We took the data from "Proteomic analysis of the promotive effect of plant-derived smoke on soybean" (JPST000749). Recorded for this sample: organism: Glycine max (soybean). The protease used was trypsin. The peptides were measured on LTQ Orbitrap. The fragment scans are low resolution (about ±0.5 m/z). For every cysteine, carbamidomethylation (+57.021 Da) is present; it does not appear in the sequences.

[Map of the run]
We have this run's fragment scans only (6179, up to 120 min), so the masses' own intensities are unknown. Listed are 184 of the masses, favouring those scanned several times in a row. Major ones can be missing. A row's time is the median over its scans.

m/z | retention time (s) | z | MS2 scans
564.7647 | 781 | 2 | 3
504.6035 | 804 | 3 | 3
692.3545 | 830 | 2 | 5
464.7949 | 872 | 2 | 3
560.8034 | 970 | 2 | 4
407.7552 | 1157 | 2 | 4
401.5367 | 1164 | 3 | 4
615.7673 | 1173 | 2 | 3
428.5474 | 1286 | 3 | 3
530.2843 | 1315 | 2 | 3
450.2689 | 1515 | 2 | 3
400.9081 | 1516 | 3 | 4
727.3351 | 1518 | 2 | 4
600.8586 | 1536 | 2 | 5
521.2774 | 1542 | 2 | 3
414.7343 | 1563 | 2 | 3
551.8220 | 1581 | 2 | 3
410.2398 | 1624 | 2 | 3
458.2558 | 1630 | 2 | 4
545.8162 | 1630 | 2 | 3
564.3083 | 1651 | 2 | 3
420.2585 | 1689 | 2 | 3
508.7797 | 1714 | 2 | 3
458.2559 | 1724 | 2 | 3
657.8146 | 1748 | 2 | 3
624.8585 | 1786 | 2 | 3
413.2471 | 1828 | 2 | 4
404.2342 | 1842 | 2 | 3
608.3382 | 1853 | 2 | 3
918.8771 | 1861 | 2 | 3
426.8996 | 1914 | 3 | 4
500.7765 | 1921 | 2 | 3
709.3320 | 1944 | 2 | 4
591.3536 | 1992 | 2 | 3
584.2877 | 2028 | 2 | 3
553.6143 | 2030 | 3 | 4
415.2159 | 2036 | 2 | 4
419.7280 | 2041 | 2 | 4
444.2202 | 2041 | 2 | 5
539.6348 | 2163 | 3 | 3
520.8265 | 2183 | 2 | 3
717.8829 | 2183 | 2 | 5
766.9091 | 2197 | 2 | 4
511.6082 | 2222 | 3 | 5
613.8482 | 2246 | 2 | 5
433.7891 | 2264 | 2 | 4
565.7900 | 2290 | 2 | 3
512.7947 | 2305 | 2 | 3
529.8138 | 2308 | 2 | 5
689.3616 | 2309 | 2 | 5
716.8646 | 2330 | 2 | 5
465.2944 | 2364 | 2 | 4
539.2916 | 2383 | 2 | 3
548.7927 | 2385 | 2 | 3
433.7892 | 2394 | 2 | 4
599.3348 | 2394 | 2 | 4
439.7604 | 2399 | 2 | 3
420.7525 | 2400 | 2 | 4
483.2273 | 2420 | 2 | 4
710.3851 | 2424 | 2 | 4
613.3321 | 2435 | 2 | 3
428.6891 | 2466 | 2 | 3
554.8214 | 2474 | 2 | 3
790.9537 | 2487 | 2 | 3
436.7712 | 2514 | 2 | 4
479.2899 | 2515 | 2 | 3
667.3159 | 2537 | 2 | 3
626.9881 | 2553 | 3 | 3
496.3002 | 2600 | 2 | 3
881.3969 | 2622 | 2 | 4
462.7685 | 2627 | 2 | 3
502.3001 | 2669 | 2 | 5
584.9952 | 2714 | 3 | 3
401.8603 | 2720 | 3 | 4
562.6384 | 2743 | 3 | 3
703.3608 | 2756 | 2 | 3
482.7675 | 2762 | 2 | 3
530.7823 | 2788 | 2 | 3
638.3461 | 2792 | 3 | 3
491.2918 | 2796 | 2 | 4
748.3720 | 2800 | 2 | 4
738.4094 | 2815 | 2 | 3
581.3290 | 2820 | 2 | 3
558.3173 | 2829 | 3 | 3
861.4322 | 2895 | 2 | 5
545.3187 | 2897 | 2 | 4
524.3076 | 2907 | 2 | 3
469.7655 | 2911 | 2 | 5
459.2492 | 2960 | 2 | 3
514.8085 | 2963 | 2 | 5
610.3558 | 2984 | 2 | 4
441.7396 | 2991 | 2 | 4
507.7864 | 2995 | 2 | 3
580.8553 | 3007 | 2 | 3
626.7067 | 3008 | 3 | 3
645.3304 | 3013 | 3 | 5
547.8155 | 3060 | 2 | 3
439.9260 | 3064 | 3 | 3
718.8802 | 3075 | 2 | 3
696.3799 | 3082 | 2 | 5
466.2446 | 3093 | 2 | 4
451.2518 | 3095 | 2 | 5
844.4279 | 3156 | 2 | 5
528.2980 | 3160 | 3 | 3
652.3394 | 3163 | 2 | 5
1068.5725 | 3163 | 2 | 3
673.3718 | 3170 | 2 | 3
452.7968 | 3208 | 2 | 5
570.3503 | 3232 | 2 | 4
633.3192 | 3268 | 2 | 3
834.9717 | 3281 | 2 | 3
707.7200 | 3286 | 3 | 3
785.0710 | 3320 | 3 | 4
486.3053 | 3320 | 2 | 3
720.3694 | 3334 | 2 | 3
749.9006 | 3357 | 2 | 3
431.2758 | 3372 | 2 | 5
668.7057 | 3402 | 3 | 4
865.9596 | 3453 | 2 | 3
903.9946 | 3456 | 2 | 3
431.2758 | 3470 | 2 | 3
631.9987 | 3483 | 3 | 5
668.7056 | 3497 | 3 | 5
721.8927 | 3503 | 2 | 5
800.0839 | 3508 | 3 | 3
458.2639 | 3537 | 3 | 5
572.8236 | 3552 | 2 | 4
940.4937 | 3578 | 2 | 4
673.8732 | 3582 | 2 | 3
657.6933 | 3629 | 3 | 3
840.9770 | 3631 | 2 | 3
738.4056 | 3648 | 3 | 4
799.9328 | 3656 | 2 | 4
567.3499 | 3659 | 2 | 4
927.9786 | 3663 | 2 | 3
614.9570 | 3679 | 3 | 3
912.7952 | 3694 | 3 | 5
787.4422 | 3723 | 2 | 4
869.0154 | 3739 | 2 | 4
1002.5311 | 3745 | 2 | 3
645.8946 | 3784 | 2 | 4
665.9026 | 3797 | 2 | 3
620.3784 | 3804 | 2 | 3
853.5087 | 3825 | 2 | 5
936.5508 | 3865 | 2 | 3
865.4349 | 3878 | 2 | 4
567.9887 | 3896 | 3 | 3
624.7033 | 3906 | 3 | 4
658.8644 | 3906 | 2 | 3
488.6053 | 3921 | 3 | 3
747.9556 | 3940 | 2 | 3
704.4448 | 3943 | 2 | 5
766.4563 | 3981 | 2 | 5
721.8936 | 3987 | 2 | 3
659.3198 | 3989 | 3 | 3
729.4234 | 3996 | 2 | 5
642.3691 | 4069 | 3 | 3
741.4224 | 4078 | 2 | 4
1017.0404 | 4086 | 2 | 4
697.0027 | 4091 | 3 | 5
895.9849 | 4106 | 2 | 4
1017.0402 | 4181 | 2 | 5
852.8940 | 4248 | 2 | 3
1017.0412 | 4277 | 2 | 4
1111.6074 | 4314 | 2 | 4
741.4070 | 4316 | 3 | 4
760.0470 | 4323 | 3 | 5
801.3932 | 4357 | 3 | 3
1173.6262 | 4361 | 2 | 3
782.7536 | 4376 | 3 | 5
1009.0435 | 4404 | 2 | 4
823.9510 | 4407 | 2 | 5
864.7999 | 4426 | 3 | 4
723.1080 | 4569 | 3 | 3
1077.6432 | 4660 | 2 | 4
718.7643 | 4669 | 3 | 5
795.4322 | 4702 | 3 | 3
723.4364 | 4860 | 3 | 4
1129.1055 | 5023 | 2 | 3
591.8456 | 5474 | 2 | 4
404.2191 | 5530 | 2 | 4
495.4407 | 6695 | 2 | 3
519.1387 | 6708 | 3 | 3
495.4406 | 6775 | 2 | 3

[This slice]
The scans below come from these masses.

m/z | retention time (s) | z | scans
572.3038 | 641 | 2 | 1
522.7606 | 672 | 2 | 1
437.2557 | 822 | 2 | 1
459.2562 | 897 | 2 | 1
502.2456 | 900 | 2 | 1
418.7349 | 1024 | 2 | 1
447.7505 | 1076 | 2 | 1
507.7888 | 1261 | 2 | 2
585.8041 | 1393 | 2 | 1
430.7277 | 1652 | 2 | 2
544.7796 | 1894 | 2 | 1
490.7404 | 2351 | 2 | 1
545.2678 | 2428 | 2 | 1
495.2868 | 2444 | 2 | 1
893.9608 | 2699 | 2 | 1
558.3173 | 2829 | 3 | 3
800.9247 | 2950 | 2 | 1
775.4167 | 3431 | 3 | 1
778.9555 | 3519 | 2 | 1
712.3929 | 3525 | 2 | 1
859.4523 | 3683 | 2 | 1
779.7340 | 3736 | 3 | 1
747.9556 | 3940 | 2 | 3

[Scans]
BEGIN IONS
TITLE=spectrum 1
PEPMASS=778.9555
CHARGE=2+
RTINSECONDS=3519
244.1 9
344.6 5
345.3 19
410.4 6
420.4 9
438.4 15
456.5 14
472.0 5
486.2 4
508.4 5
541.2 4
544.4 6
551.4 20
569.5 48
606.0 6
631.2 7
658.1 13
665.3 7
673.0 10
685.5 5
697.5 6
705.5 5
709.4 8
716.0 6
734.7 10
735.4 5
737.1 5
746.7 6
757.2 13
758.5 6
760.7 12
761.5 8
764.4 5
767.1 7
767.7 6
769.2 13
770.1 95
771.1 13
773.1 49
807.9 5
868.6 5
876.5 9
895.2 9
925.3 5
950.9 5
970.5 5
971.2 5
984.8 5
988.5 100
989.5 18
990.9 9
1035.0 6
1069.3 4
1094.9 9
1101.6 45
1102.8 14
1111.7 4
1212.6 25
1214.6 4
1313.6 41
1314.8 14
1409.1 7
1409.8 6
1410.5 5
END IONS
Assignments: y2 244.1, y3 345.3, y5 544.4, y6 631.2, y9 988.5, y10 1101.6, y11 1214.6, b5 456.5, b6 569.5, b12 1212.6, b13 1313.6, y9-H2O 970.5, b5-H2O 438.4, a6 541.2, b6-H2O or y10^2 551.4, p-H2O^2 770.1, y9+i 989.5, y10+i 1102.8, b13+i 1314.8
Putative peptide: AGITILPLFSQATPK (prob. 0.99)

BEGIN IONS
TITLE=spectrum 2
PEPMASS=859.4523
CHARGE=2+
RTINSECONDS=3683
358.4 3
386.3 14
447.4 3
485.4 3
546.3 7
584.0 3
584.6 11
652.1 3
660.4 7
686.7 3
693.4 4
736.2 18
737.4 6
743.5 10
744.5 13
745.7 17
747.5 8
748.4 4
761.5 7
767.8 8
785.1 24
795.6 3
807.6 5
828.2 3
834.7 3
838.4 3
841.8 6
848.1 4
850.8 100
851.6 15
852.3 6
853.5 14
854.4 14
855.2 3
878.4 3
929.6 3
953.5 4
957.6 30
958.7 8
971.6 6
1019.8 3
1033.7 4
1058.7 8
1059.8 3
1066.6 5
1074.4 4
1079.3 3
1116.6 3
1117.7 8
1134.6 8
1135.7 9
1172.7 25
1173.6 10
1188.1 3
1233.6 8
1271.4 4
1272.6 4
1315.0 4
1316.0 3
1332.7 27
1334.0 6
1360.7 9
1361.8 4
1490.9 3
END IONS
Assignments: y3 386.3, y4 485.4, y5 584.6, y6 747.5, y8 957.6, y9 1058.7, y10 1172.7, b4 447.4, b5 546.3, b6 660.4, b7 761.5, b9 971.6, b10 1134.6, b11 1233.6, b12 1332.7, b14^2 785.1, b7-H2O 743.5, b7-NH3 744.5, b9-H2O 953.5, b10-H2O 1116.6, b10-NH3 1117.7, p-H2O^2 850.8, y6+i 748.4, y8+i 958.7, y9+i 1059.8, y10+i 1173.6
Putative peptide: LADFVNTPLYVVHVM (prob. 0.99)

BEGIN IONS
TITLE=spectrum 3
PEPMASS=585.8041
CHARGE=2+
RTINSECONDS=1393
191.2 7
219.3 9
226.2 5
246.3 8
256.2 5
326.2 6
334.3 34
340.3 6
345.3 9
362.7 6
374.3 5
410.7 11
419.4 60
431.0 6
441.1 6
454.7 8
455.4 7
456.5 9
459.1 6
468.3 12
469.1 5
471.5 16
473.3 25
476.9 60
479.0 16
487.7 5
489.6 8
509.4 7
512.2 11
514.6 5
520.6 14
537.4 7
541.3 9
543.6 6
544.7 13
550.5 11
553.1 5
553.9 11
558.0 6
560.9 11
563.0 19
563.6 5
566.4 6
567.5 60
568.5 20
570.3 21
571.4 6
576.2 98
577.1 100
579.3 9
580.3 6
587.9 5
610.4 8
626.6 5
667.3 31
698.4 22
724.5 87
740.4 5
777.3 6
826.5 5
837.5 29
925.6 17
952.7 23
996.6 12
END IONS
Assignments: y2 246.3, y3 345.3, y4 473.3, y5 610.4, y6 667.3, y7 724.5, y8 837.5, y9 952.7, y9^2 476.9, y10^2 550.5, b2 219.3, b3 334.3, b7 698.4, b8 826.5, b9 925.6, b10 996.6, y4-H2O 455.4, a2 191.2, y8^2 or a4 419.4, p-H2O^2 577.1
Putative peptide: AFDLGGHQVAR (prob. 0.99)

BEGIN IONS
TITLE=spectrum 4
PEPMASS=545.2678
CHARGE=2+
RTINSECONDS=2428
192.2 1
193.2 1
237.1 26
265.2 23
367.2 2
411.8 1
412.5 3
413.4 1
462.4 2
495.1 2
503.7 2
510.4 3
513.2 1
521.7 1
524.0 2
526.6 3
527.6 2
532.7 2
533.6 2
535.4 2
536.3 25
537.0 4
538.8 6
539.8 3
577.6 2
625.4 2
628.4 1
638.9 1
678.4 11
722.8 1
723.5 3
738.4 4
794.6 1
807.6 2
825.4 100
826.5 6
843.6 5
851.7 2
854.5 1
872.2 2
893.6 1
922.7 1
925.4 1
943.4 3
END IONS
Assignments: y4 462.4, y5 577.6, y6 678.4, y7 825.4, b2 265.2, b3 412.5, b8 943.4, a2 237.1, p-H2O^2 536.3, y7+i 826.5
Putative peptide: TYFTDMLAK (prob. 0.99)

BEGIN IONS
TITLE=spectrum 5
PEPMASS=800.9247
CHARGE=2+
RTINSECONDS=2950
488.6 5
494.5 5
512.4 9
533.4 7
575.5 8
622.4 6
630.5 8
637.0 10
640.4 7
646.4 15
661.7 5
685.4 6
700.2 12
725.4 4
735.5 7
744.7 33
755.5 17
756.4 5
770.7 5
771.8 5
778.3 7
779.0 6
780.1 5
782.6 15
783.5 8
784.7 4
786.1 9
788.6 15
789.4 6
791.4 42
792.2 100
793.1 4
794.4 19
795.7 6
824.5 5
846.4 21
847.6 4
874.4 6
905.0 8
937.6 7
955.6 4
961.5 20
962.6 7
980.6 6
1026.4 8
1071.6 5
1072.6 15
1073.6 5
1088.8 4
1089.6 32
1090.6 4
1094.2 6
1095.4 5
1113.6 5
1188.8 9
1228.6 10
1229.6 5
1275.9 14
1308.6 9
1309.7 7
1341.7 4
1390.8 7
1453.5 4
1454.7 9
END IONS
Assignments: y5 575.5, y6 646.4, y8 846.4, y9 961.5, y10 1089.6, y11 1188.8, y12 1275.9, y13 1390.8, y14^2 744.7, b5 512.4, b6 640.4, b7 755.5, b9 955.6, b10 1026.4, b11 1113.6, b12 1228.6, b13 1341.7, b14 1454.7, y10-H2O 1071.6, y10-NH3 1072.6, b5-H2O 494.5, b6-H2O 622.4, b8-H2O 824.5, b9-H2O 937.6, b11-H2O 1095.4, p-H2O^2 792.2, b7+i 756.4, y8+i 847.6, y9+i 962.6, y10-NH3+i 1073.6, y10+i 1090.6, b12+i 1229.6
Putative peptide: LPDSVQDSLASDLLK (prob. 0.99)

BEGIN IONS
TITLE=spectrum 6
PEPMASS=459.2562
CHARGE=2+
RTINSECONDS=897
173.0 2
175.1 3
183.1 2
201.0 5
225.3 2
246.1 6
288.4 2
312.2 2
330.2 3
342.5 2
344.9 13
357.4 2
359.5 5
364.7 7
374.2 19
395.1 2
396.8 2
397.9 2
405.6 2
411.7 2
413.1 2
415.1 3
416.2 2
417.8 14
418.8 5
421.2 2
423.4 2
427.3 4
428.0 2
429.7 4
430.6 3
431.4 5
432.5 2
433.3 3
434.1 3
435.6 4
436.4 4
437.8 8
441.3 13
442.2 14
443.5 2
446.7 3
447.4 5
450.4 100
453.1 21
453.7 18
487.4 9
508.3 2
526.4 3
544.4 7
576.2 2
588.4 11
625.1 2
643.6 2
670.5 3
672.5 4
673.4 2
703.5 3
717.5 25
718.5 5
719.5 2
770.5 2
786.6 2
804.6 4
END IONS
Assignments: y1 175.1, y2 246.1, y3 374.2, y4 487.4, y5 588.4, y6 717.5, y7 804.6, b3 330.2, b4 431.4, b5 544.4, b6 672.5, y3-NH3 357.4, y7-H2O 786.6, b2-H2O 183.1, b5-H2O 526.4, p-H2O^2 450.4, b4+i 432.5, b6+i 673.4, y6+i 718.5
Putative peptide: LSETIQAR (prob. 0.99)

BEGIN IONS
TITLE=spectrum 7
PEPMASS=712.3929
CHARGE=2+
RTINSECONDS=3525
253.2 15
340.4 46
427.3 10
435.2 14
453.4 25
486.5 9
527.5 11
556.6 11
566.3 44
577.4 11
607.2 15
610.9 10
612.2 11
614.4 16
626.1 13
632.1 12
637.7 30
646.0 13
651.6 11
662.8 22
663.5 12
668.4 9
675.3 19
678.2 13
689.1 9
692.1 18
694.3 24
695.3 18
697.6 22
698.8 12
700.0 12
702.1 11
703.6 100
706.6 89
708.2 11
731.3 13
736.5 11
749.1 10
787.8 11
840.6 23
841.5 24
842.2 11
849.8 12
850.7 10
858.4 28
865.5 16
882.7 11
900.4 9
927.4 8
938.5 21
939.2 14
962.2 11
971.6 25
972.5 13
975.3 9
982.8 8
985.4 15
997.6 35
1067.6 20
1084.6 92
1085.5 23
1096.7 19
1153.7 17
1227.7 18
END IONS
Assignments: y2 253.2, y3 340.4, y4 453.4, y5 566.3, y7 736.5, y9 997.6, y10 1096.7, y11 1227.7, y11^2 614.4, b4 427.3, b8 858.4, b9 971.6, b10 1084.6, b8-NH3 841.5, b10-NH3 1067.6, b11-H2O 1153.7, p-H2O^2 703.6, b9+i 972.5, b10+i 1085.5
Putative peptide: VPMVFNVAILSPH (prob. 0.99)

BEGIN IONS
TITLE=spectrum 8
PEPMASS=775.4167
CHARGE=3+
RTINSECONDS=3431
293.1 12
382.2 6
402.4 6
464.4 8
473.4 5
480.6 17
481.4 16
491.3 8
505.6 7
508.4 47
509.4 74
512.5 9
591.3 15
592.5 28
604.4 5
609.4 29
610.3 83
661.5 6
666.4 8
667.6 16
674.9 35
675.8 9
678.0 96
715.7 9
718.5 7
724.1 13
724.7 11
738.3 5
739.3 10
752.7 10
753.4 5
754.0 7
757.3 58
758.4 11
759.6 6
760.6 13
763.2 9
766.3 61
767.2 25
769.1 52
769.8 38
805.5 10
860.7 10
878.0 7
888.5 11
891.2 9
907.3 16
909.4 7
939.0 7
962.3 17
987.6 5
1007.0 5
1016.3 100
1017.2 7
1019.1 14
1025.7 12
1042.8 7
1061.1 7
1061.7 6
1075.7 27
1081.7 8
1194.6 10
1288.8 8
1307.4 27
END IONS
Assignments: y3 402.4, y4 473.4, y16^2 907.3, b5 512.5, b6 609.4, b13^2 667.6, b14^2 724.1, b15^2 805.5, b18^2 962.3, b19^2 1019.1, b20^2 1075.7, b4-NH3 382.2, b6-H2O 591.3, p-H2O^3 769.8
Putative peptide: LGNNLPTPQEVVALYNQANIR (prob. 0.60)

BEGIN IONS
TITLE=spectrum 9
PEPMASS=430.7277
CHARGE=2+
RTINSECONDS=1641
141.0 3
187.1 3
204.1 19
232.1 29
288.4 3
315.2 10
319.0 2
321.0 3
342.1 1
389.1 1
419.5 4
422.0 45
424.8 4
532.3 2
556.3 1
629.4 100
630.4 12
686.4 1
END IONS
Assignments: y2 288.4, y5 629.4, y5^2 315.2, b2 232.1, b6 686.4, a2 204.1, p-H2O^2 422.0, y5+i 630.4
Putative peptide: CAPLMLR (prob. 0.99)

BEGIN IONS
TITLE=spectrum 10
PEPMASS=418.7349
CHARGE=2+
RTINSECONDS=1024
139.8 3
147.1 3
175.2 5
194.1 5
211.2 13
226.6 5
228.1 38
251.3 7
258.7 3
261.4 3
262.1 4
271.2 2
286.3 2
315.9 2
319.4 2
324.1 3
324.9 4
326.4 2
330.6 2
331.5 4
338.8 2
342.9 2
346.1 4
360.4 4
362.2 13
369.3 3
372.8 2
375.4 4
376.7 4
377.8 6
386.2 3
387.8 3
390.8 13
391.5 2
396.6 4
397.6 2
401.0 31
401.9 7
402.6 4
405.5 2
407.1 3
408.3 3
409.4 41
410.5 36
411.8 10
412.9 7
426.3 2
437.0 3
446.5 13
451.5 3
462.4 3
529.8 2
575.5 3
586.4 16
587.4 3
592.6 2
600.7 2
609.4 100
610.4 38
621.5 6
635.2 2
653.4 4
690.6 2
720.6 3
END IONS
Assignments: y1 175.2, y2 262.1, y3 375.4, y4 446.5, y5 609.4, b2 228.1, b4 462.4, b5 575.5, b2-NH3 211.2, p-H2O^2 409.4, y5+i 610.4
Putative peptide: VQYALSR (prob. 0.85)

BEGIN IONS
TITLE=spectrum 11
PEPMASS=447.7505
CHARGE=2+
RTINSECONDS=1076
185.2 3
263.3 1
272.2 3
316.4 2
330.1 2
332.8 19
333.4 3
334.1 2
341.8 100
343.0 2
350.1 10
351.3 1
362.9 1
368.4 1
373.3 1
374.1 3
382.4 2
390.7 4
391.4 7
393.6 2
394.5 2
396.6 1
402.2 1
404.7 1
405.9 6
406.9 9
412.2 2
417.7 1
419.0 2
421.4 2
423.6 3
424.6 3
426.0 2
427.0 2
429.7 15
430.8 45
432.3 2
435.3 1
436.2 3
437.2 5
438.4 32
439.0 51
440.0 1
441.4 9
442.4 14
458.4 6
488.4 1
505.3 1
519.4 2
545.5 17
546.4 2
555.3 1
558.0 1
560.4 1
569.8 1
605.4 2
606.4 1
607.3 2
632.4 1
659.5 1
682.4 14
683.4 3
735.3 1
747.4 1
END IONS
Assignments: y2 272.2, y3 458.4, y4 545.5, y5 682.4, y5^2 341.8, y6^2 391.4, b3 350.1, b4 437.2, y3-NH3 441.4, y5-H2O^2 332.8, a2 185.2, p-H2O^2 439.0, b3+i 351.3, y4+i 546.4, y5+i 683.4
Putative peptide: LVHSWPR (prob. 0.95)

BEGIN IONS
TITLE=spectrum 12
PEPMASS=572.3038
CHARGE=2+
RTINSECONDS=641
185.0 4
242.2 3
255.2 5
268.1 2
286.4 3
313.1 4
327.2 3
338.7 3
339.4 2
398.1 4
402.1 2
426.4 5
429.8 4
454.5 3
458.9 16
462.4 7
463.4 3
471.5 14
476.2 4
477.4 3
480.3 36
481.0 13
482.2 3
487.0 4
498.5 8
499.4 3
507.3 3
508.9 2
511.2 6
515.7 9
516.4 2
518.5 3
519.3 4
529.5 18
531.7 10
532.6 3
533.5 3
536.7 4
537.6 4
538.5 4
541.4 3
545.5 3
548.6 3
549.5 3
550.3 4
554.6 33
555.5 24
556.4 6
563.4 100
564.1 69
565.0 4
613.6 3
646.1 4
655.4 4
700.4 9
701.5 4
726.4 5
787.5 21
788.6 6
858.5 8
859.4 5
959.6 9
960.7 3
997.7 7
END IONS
Assignments: y4 498.5, y6 700.4, y7 787.5, y8 858.5, y8^2 429.8, y9 959.6, y9^2 480.3, y10^2 515.7, b3 286.4, b10 997.7, y2-H2O 242.2, y9-H2O^2 471.5, b4-H2O 339.4, b5-H2O 426.4, p-H2O^2 563.4, y4+i 499.4, y6+i 701.5, y7+i 788.6, y8+i 859.4, y9+i 960.7
Putative peptide: LATASSDHTIK (prob. 0.99)

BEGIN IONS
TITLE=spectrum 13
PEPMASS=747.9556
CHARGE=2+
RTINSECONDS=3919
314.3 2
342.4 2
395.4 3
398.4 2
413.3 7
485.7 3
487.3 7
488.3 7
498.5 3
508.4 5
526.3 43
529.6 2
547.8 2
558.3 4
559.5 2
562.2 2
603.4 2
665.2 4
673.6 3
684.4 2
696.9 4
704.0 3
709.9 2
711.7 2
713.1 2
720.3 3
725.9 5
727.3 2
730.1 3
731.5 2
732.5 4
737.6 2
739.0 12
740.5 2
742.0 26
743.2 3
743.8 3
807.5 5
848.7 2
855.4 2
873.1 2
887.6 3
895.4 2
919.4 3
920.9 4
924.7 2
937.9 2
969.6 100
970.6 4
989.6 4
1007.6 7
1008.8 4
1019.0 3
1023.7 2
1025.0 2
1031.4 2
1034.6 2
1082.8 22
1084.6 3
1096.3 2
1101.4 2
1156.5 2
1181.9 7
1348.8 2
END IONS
Assignments: y9 969.6, y10 1082.8, y11 1181.9, b3 314.3, b4 413.3, b5 526.3, b7 720.3, y13-NH3 1348.8, b4-H2O 395.4, b5-H2O 508.4, p-H2O^2 739.0, y9+i 970.6
Putative peptide: EAIVLPPFVAIAVR (prob. 0.30); alternatively EAIVLPPFVALAVR (prob. 0.30)

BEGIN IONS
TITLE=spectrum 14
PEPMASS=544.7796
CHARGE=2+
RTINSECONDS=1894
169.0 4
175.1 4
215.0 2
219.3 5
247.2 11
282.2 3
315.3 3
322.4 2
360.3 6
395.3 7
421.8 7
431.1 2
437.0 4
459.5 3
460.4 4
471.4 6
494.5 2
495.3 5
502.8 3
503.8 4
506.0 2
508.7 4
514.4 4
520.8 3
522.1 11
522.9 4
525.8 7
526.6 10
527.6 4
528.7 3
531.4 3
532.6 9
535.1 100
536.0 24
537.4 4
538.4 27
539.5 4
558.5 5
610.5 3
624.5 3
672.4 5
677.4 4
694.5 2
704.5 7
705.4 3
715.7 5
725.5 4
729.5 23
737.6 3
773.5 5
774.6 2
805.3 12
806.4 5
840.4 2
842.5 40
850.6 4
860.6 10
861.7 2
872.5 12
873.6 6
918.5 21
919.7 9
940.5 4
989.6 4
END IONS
Assignments: y1 175.1, y3 395.3, y5 672.4, y6 729.5, y7 842.5, y7^2 421.8, y8 989.6, y8^2 495.3, b2 247.2, b3 360.3, b5 531.4, b6 694.5, b5-NH3 514.4, b6-NH3 677.4, b7-NH3 840.4, a2 219.3
Putative peptide: VFLGNYYGR (prob. 0.99)

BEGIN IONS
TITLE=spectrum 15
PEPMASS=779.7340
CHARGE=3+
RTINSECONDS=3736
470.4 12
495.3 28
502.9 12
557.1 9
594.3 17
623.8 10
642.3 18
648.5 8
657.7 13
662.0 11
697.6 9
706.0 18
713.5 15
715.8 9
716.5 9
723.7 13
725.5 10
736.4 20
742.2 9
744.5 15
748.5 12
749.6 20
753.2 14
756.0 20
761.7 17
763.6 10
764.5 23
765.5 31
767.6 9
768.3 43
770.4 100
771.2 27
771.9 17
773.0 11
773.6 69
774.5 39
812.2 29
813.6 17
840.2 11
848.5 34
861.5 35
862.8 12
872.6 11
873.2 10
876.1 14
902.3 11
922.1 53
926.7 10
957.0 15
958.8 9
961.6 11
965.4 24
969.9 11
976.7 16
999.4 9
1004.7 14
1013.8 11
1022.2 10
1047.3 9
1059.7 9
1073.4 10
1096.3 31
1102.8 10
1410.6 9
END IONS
Assignments: y4 495.3, y5 594.3, y15^2 848.5, b7 642.3, b17^2 872.6, b18^2 922.1, b19^2 965.4, b21^2 1096.3, p-H2O^3 773.6
Putative peptide: AAANSNLPPPTFSFSQLVSNFK (prob. 0.60)

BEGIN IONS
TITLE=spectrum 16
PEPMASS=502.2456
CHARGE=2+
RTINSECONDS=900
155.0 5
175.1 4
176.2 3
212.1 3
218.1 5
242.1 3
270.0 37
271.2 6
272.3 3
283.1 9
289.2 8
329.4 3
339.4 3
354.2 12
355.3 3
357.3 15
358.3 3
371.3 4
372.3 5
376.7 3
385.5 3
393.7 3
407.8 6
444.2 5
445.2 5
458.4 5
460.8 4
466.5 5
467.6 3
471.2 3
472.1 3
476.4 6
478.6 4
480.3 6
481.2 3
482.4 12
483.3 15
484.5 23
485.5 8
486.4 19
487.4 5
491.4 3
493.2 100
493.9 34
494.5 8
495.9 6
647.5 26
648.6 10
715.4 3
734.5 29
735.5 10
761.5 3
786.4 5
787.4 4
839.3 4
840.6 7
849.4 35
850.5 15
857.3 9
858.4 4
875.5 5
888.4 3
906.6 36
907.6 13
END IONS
Assignments: y2 218.1, y3 289.2, y6 647.5, y7 734.5, y8 849.4, y9 906.6, b3 270.0, b4 357.3, b7 715.4, b8 786.4, b9 857.3, y5-NH3 483.3, y9-H2O 888.4, b5-H2O 486.4, b9-H2O 839.3, a3 242.1, p-H2O^2 493.2, b4+i 358.3, b5-H2O+i 487.4, y6+i 648.6, y7+i 735.5, y8+i 850.5, b9+i 858.4, y9+i 907.6
Putative peptide: PGDSFPNAAK (prob. 0.99)

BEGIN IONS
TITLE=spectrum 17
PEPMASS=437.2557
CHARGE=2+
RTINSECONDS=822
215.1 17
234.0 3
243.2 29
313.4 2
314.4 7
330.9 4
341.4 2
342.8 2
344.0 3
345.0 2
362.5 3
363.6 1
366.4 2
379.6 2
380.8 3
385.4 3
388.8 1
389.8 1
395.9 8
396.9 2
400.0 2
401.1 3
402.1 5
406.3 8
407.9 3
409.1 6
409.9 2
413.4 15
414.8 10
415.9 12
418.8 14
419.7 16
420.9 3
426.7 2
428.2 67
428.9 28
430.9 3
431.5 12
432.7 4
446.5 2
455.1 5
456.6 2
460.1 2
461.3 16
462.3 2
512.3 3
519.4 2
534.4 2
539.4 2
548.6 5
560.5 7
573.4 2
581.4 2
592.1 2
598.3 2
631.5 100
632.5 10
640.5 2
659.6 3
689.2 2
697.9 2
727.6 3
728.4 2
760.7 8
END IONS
Assignments: y3 362.5, y4 461.3, y5 560.5, y6 631.5, y7 760.7, b2 243.2, b3 314.4, b4 413.4, b7 727.6, a2 215.1, p-H2O^2 428.2, y4+i 462.3, y6+i 632.5
Putative peptide: IEAVVQSK (prob. 0.99)

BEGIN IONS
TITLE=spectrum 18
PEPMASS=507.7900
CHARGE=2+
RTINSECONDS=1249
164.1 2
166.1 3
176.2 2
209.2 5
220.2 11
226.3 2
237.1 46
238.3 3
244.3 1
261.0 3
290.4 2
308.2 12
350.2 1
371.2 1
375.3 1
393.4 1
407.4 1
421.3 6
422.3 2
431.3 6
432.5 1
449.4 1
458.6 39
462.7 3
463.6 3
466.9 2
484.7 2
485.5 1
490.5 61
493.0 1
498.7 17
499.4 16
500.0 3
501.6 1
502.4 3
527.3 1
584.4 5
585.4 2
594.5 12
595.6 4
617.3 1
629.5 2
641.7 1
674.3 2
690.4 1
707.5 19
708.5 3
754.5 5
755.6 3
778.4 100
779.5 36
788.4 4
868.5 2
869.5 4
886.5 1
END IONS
Assignments: y4 431.3, y5 594.5, y6 707.5, y7 778.4, y8^2 458.6, b2 237.1, b3 308.2, b4 421.3, b5 584.4, b7 754.5, b8 868.5, b2-NH3 220.2, b3-H2O 290.4, a2 209.2, p-H2O^2 498.7, b4+i 422.3, y4+i 432.5, b5+i 585.4, y5+i 595.6, y6+i 708.5, b7+i 755.6, y7+i 779.5
Putative peptide: VHALYGLNK (prob. 0.99)

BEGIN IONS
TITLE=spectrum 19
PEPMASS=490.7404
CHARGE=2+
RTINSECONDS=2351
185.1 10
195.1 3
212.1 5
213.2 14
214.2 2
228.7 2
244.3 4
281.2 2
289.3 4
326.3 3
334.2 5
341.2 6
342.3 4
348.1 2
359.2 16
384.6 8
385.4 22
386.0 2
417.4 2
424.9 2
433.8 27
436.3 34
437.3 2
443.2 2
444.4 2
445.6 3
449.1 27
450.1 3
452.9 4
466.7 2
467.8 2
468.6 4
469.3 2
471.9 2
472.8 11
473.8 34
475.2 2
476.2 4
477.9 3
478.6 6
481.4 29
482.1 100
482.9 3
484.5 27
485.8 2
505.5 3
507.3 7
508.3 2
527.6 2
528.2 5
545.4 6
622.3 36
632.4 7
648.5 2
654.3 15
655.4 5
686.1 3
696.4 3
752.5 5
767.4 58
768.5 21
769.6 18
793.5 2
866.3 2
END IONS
Assignments: y2 289.3, y3 436.3, y4 622.3, y5^2 385.4, y6^2 433.8, b2 212.1, b3 359.2, b4 545.4, y5-NH3 752.5, b2-NH3 195.1, b3-H2O 341.2, b4-NH3 528.2, p-H2O^2 482.1, y3+i 437.3
Putative peptide: NPFWFNR (prob. 0.99)

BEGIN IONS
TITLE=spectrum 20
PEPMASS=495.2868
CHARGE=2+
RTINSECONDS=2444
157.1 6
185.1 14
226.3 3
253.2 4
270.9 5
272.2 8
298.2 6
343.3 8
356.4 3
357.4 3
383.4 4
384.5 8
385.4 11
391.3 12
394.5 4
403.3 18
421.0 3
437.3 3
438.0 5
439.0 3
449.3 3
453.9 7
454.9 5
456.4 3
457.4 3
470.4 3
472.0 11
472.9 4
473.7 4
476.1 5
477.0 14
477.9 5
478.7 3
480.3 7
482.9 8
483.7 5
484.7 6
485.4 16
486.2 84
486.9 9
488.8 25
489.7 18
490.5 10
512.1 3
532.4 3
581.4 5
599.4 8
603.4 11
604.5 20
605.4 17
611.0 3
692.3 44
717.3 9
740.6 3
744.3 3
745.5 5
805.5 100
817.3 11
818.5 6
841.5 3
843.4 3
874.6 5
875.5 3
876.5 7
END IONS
Assignments: y3 391.3, y5 605.4, y6 692.3, y7 805.5, y7^2 403.3, y8 876.5, b2 185.1, b3 298.2, b4 385.4, b6 599.4, b6-H2O 581.4, a2 157.1, p-H2O^2 486.2
Putative peptide: LALSDVPFK (prob. 0.99)

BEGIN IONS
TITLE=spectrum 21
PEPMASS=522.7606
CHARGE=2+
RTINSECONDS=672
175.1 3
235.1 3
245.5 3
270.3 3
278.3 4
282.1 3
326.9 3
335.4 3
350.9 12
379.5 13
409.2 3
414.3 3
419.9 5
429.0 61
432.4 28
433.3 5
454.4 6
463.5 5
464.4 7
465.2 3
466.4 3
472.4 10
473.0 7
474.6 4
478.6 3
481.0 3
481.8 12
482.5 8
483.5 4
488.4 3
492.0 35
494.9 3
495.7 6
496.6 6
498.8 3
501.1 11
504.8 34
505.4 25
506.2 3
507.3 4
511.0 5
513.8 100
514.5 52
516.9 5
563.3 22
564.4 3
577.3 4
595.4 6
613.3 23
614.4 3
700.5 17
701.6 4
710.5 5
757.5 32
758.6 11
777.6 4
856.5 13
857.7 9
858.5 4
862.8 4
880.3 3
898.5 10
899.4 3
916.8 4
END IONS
Assignments: y3 335.4, y4 432.4, y5 563.3, y6 700.5, y6^2 350.9, y7 757.5, y7^2 379.5, y8 856.5, y8^2 429.0, y9^2 472.4, b5 482.5, b6 613.3, b7 710.5, b9 898.5, y4-H2O 414.3, b3-H2O 270.3, b5-H2O 464.4, b6-H2O 595.4, p-H2O^2 513.8, y4+i 433.3, b5-H2O+i 465.2, y5+i 564.4, b6+i 614.4, y6+i 701.6, y7+i 758.6, y8+i 857.7, b9+i 899.4
Putative peptide: TSVGHMPSTK (prob. 0.99)

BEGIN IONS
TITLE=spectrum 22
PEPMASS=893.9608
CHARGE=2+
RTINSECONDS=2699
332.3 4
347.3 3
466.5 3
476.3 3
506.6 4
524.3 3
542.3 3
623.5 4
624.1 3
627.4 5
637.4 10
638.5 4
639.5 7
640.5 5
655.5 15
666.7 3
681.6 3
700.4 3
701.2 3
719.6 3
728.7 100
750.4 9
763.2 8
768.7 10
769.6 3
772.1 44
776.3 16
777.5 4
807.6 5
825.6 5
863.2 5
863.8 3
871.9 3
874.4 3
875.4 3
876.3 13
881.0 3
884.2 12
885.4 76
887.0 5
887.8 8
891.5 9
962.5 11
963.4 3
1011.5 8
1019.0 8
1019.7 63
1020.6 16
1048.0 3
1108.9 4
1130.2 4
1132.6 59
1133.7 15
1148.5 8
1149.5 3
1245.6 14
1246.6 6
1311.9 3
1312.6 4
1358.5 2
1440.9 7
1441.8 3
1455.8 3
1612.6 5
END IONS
Assignments: y3 347.3, y4 476.3, y5 639.5, y6 776.3, y7 891.5, y8 962.5, y9 1019.7, y10 1132.6, y11 1245.6, y11^2 623.5, y13 1455.8, y13^2 728.7, y14^2 772.1, b3 332.3, b5 542.3, b6 655.5, b7 768.7, b8 825.6, b10 1011.5, b11 1148.5, b12 1311.9, b13 1440.9, y7-NH3 874.4, y14-H2O^2 763.2, b5-H2O 524.3, b6-H2O 637.4, b7-H2O 750.4, b8-H2O 807.6, a6 627.4, p-H2O^2 885.4, b6-H2O+i 638.5, b7+i 769.6, y6+i 777.5, y8+i 963.4, y9+i 1020.6, y10+i 1133.7, b11+i 1149.5, y11+i 1246.6, b13+i 1441.8
Putative peptide: MLSPLILGADHYETAR (prob. 0.99)

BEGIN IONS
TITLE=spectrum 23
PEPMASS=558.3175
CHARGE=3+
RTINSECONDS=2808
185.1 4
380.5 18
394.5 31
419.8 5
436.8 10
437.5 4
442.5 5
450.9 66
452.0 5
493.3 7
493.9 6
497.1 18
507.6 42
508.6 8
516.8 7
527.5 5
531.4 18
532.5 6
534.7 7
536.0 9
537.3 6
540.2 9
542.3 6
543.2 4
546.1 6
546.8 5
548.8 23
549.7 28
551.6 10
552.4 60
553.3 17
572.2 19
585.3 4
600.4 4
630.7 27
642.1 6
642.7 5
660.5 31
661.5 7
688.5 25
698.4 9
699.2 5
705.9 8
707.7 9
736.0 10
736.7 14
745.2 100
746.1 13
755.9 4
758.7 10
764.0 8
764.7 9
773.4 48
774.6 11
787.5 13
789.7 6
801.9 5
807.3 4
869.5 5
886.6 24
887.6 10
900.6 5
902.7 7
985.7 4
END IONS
Assignments: y5 531.4, y6 660.5, y7 773.4, y8 886.6, y9 985.7, y11^2 630.7, y13^2 745.2, y13^3 497.1, b2 185.1, b5 551.6, b6 688.5, b7 787.5, b7^2 394.5, b8 900.6, b8^2 450.9, b9^2 507.6, b10^2 572.2, b11^2 600.4, b13^2 707.7, b14^2 764.0, y13-H2O^2 736.0, b13-H2O^2 698.4, p-H2O^3 552.4, y5+i 532.5, y6+i 661.5, y7+i 774.6, y8+i 887.6
Putative peptide: ALNDHHVLLEGTLLK (prob. 0.99)

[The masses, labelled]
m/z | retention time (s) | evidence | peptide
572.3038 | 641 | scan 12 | LATASSDHTIK
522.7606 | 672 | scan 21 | TSVGHMPSTK
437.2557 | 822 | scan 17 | IEAVVQSK
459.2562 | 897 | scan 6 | LSETIQAR
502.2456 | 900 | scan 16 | PGDSFPNAAK
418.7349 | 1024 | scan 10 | VQYALSR
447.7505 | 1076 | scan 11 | LVHSWPR
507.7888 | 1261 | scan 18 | VHALYGLNK
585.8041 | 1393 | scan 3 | AFDLGGHQVAR
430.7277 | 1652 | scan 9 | CAPLMLR
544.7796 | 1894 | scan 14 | VFLGNYYGR
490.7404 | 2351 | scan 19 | NPFWFNR
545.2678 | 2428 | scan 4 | TYFTDMLAK
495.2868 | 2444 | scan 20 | LALSDVPFK
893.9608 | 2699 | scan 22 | MLSPLILGADHYETAR
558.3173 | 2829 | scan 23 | ALNDHHVLLEGTLLK
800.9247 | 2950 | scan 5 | LPDSVQDSLASDLLK
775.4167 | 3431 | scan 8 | LGNNLPTPQEVVALYNQANIR (uncertain)
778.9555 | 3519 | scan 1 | AGITILPLFSQATPK
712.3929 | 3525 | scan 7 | VPMVFNVAILSPH
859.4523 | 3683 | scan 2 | LADFVNTPLYVVHVM
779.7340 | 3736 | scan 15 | AAANSNLPPPTFSFSQLVSNFK (uncertain)
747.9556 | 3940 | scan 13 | EAIVLPPFVAIAVR (only a guess)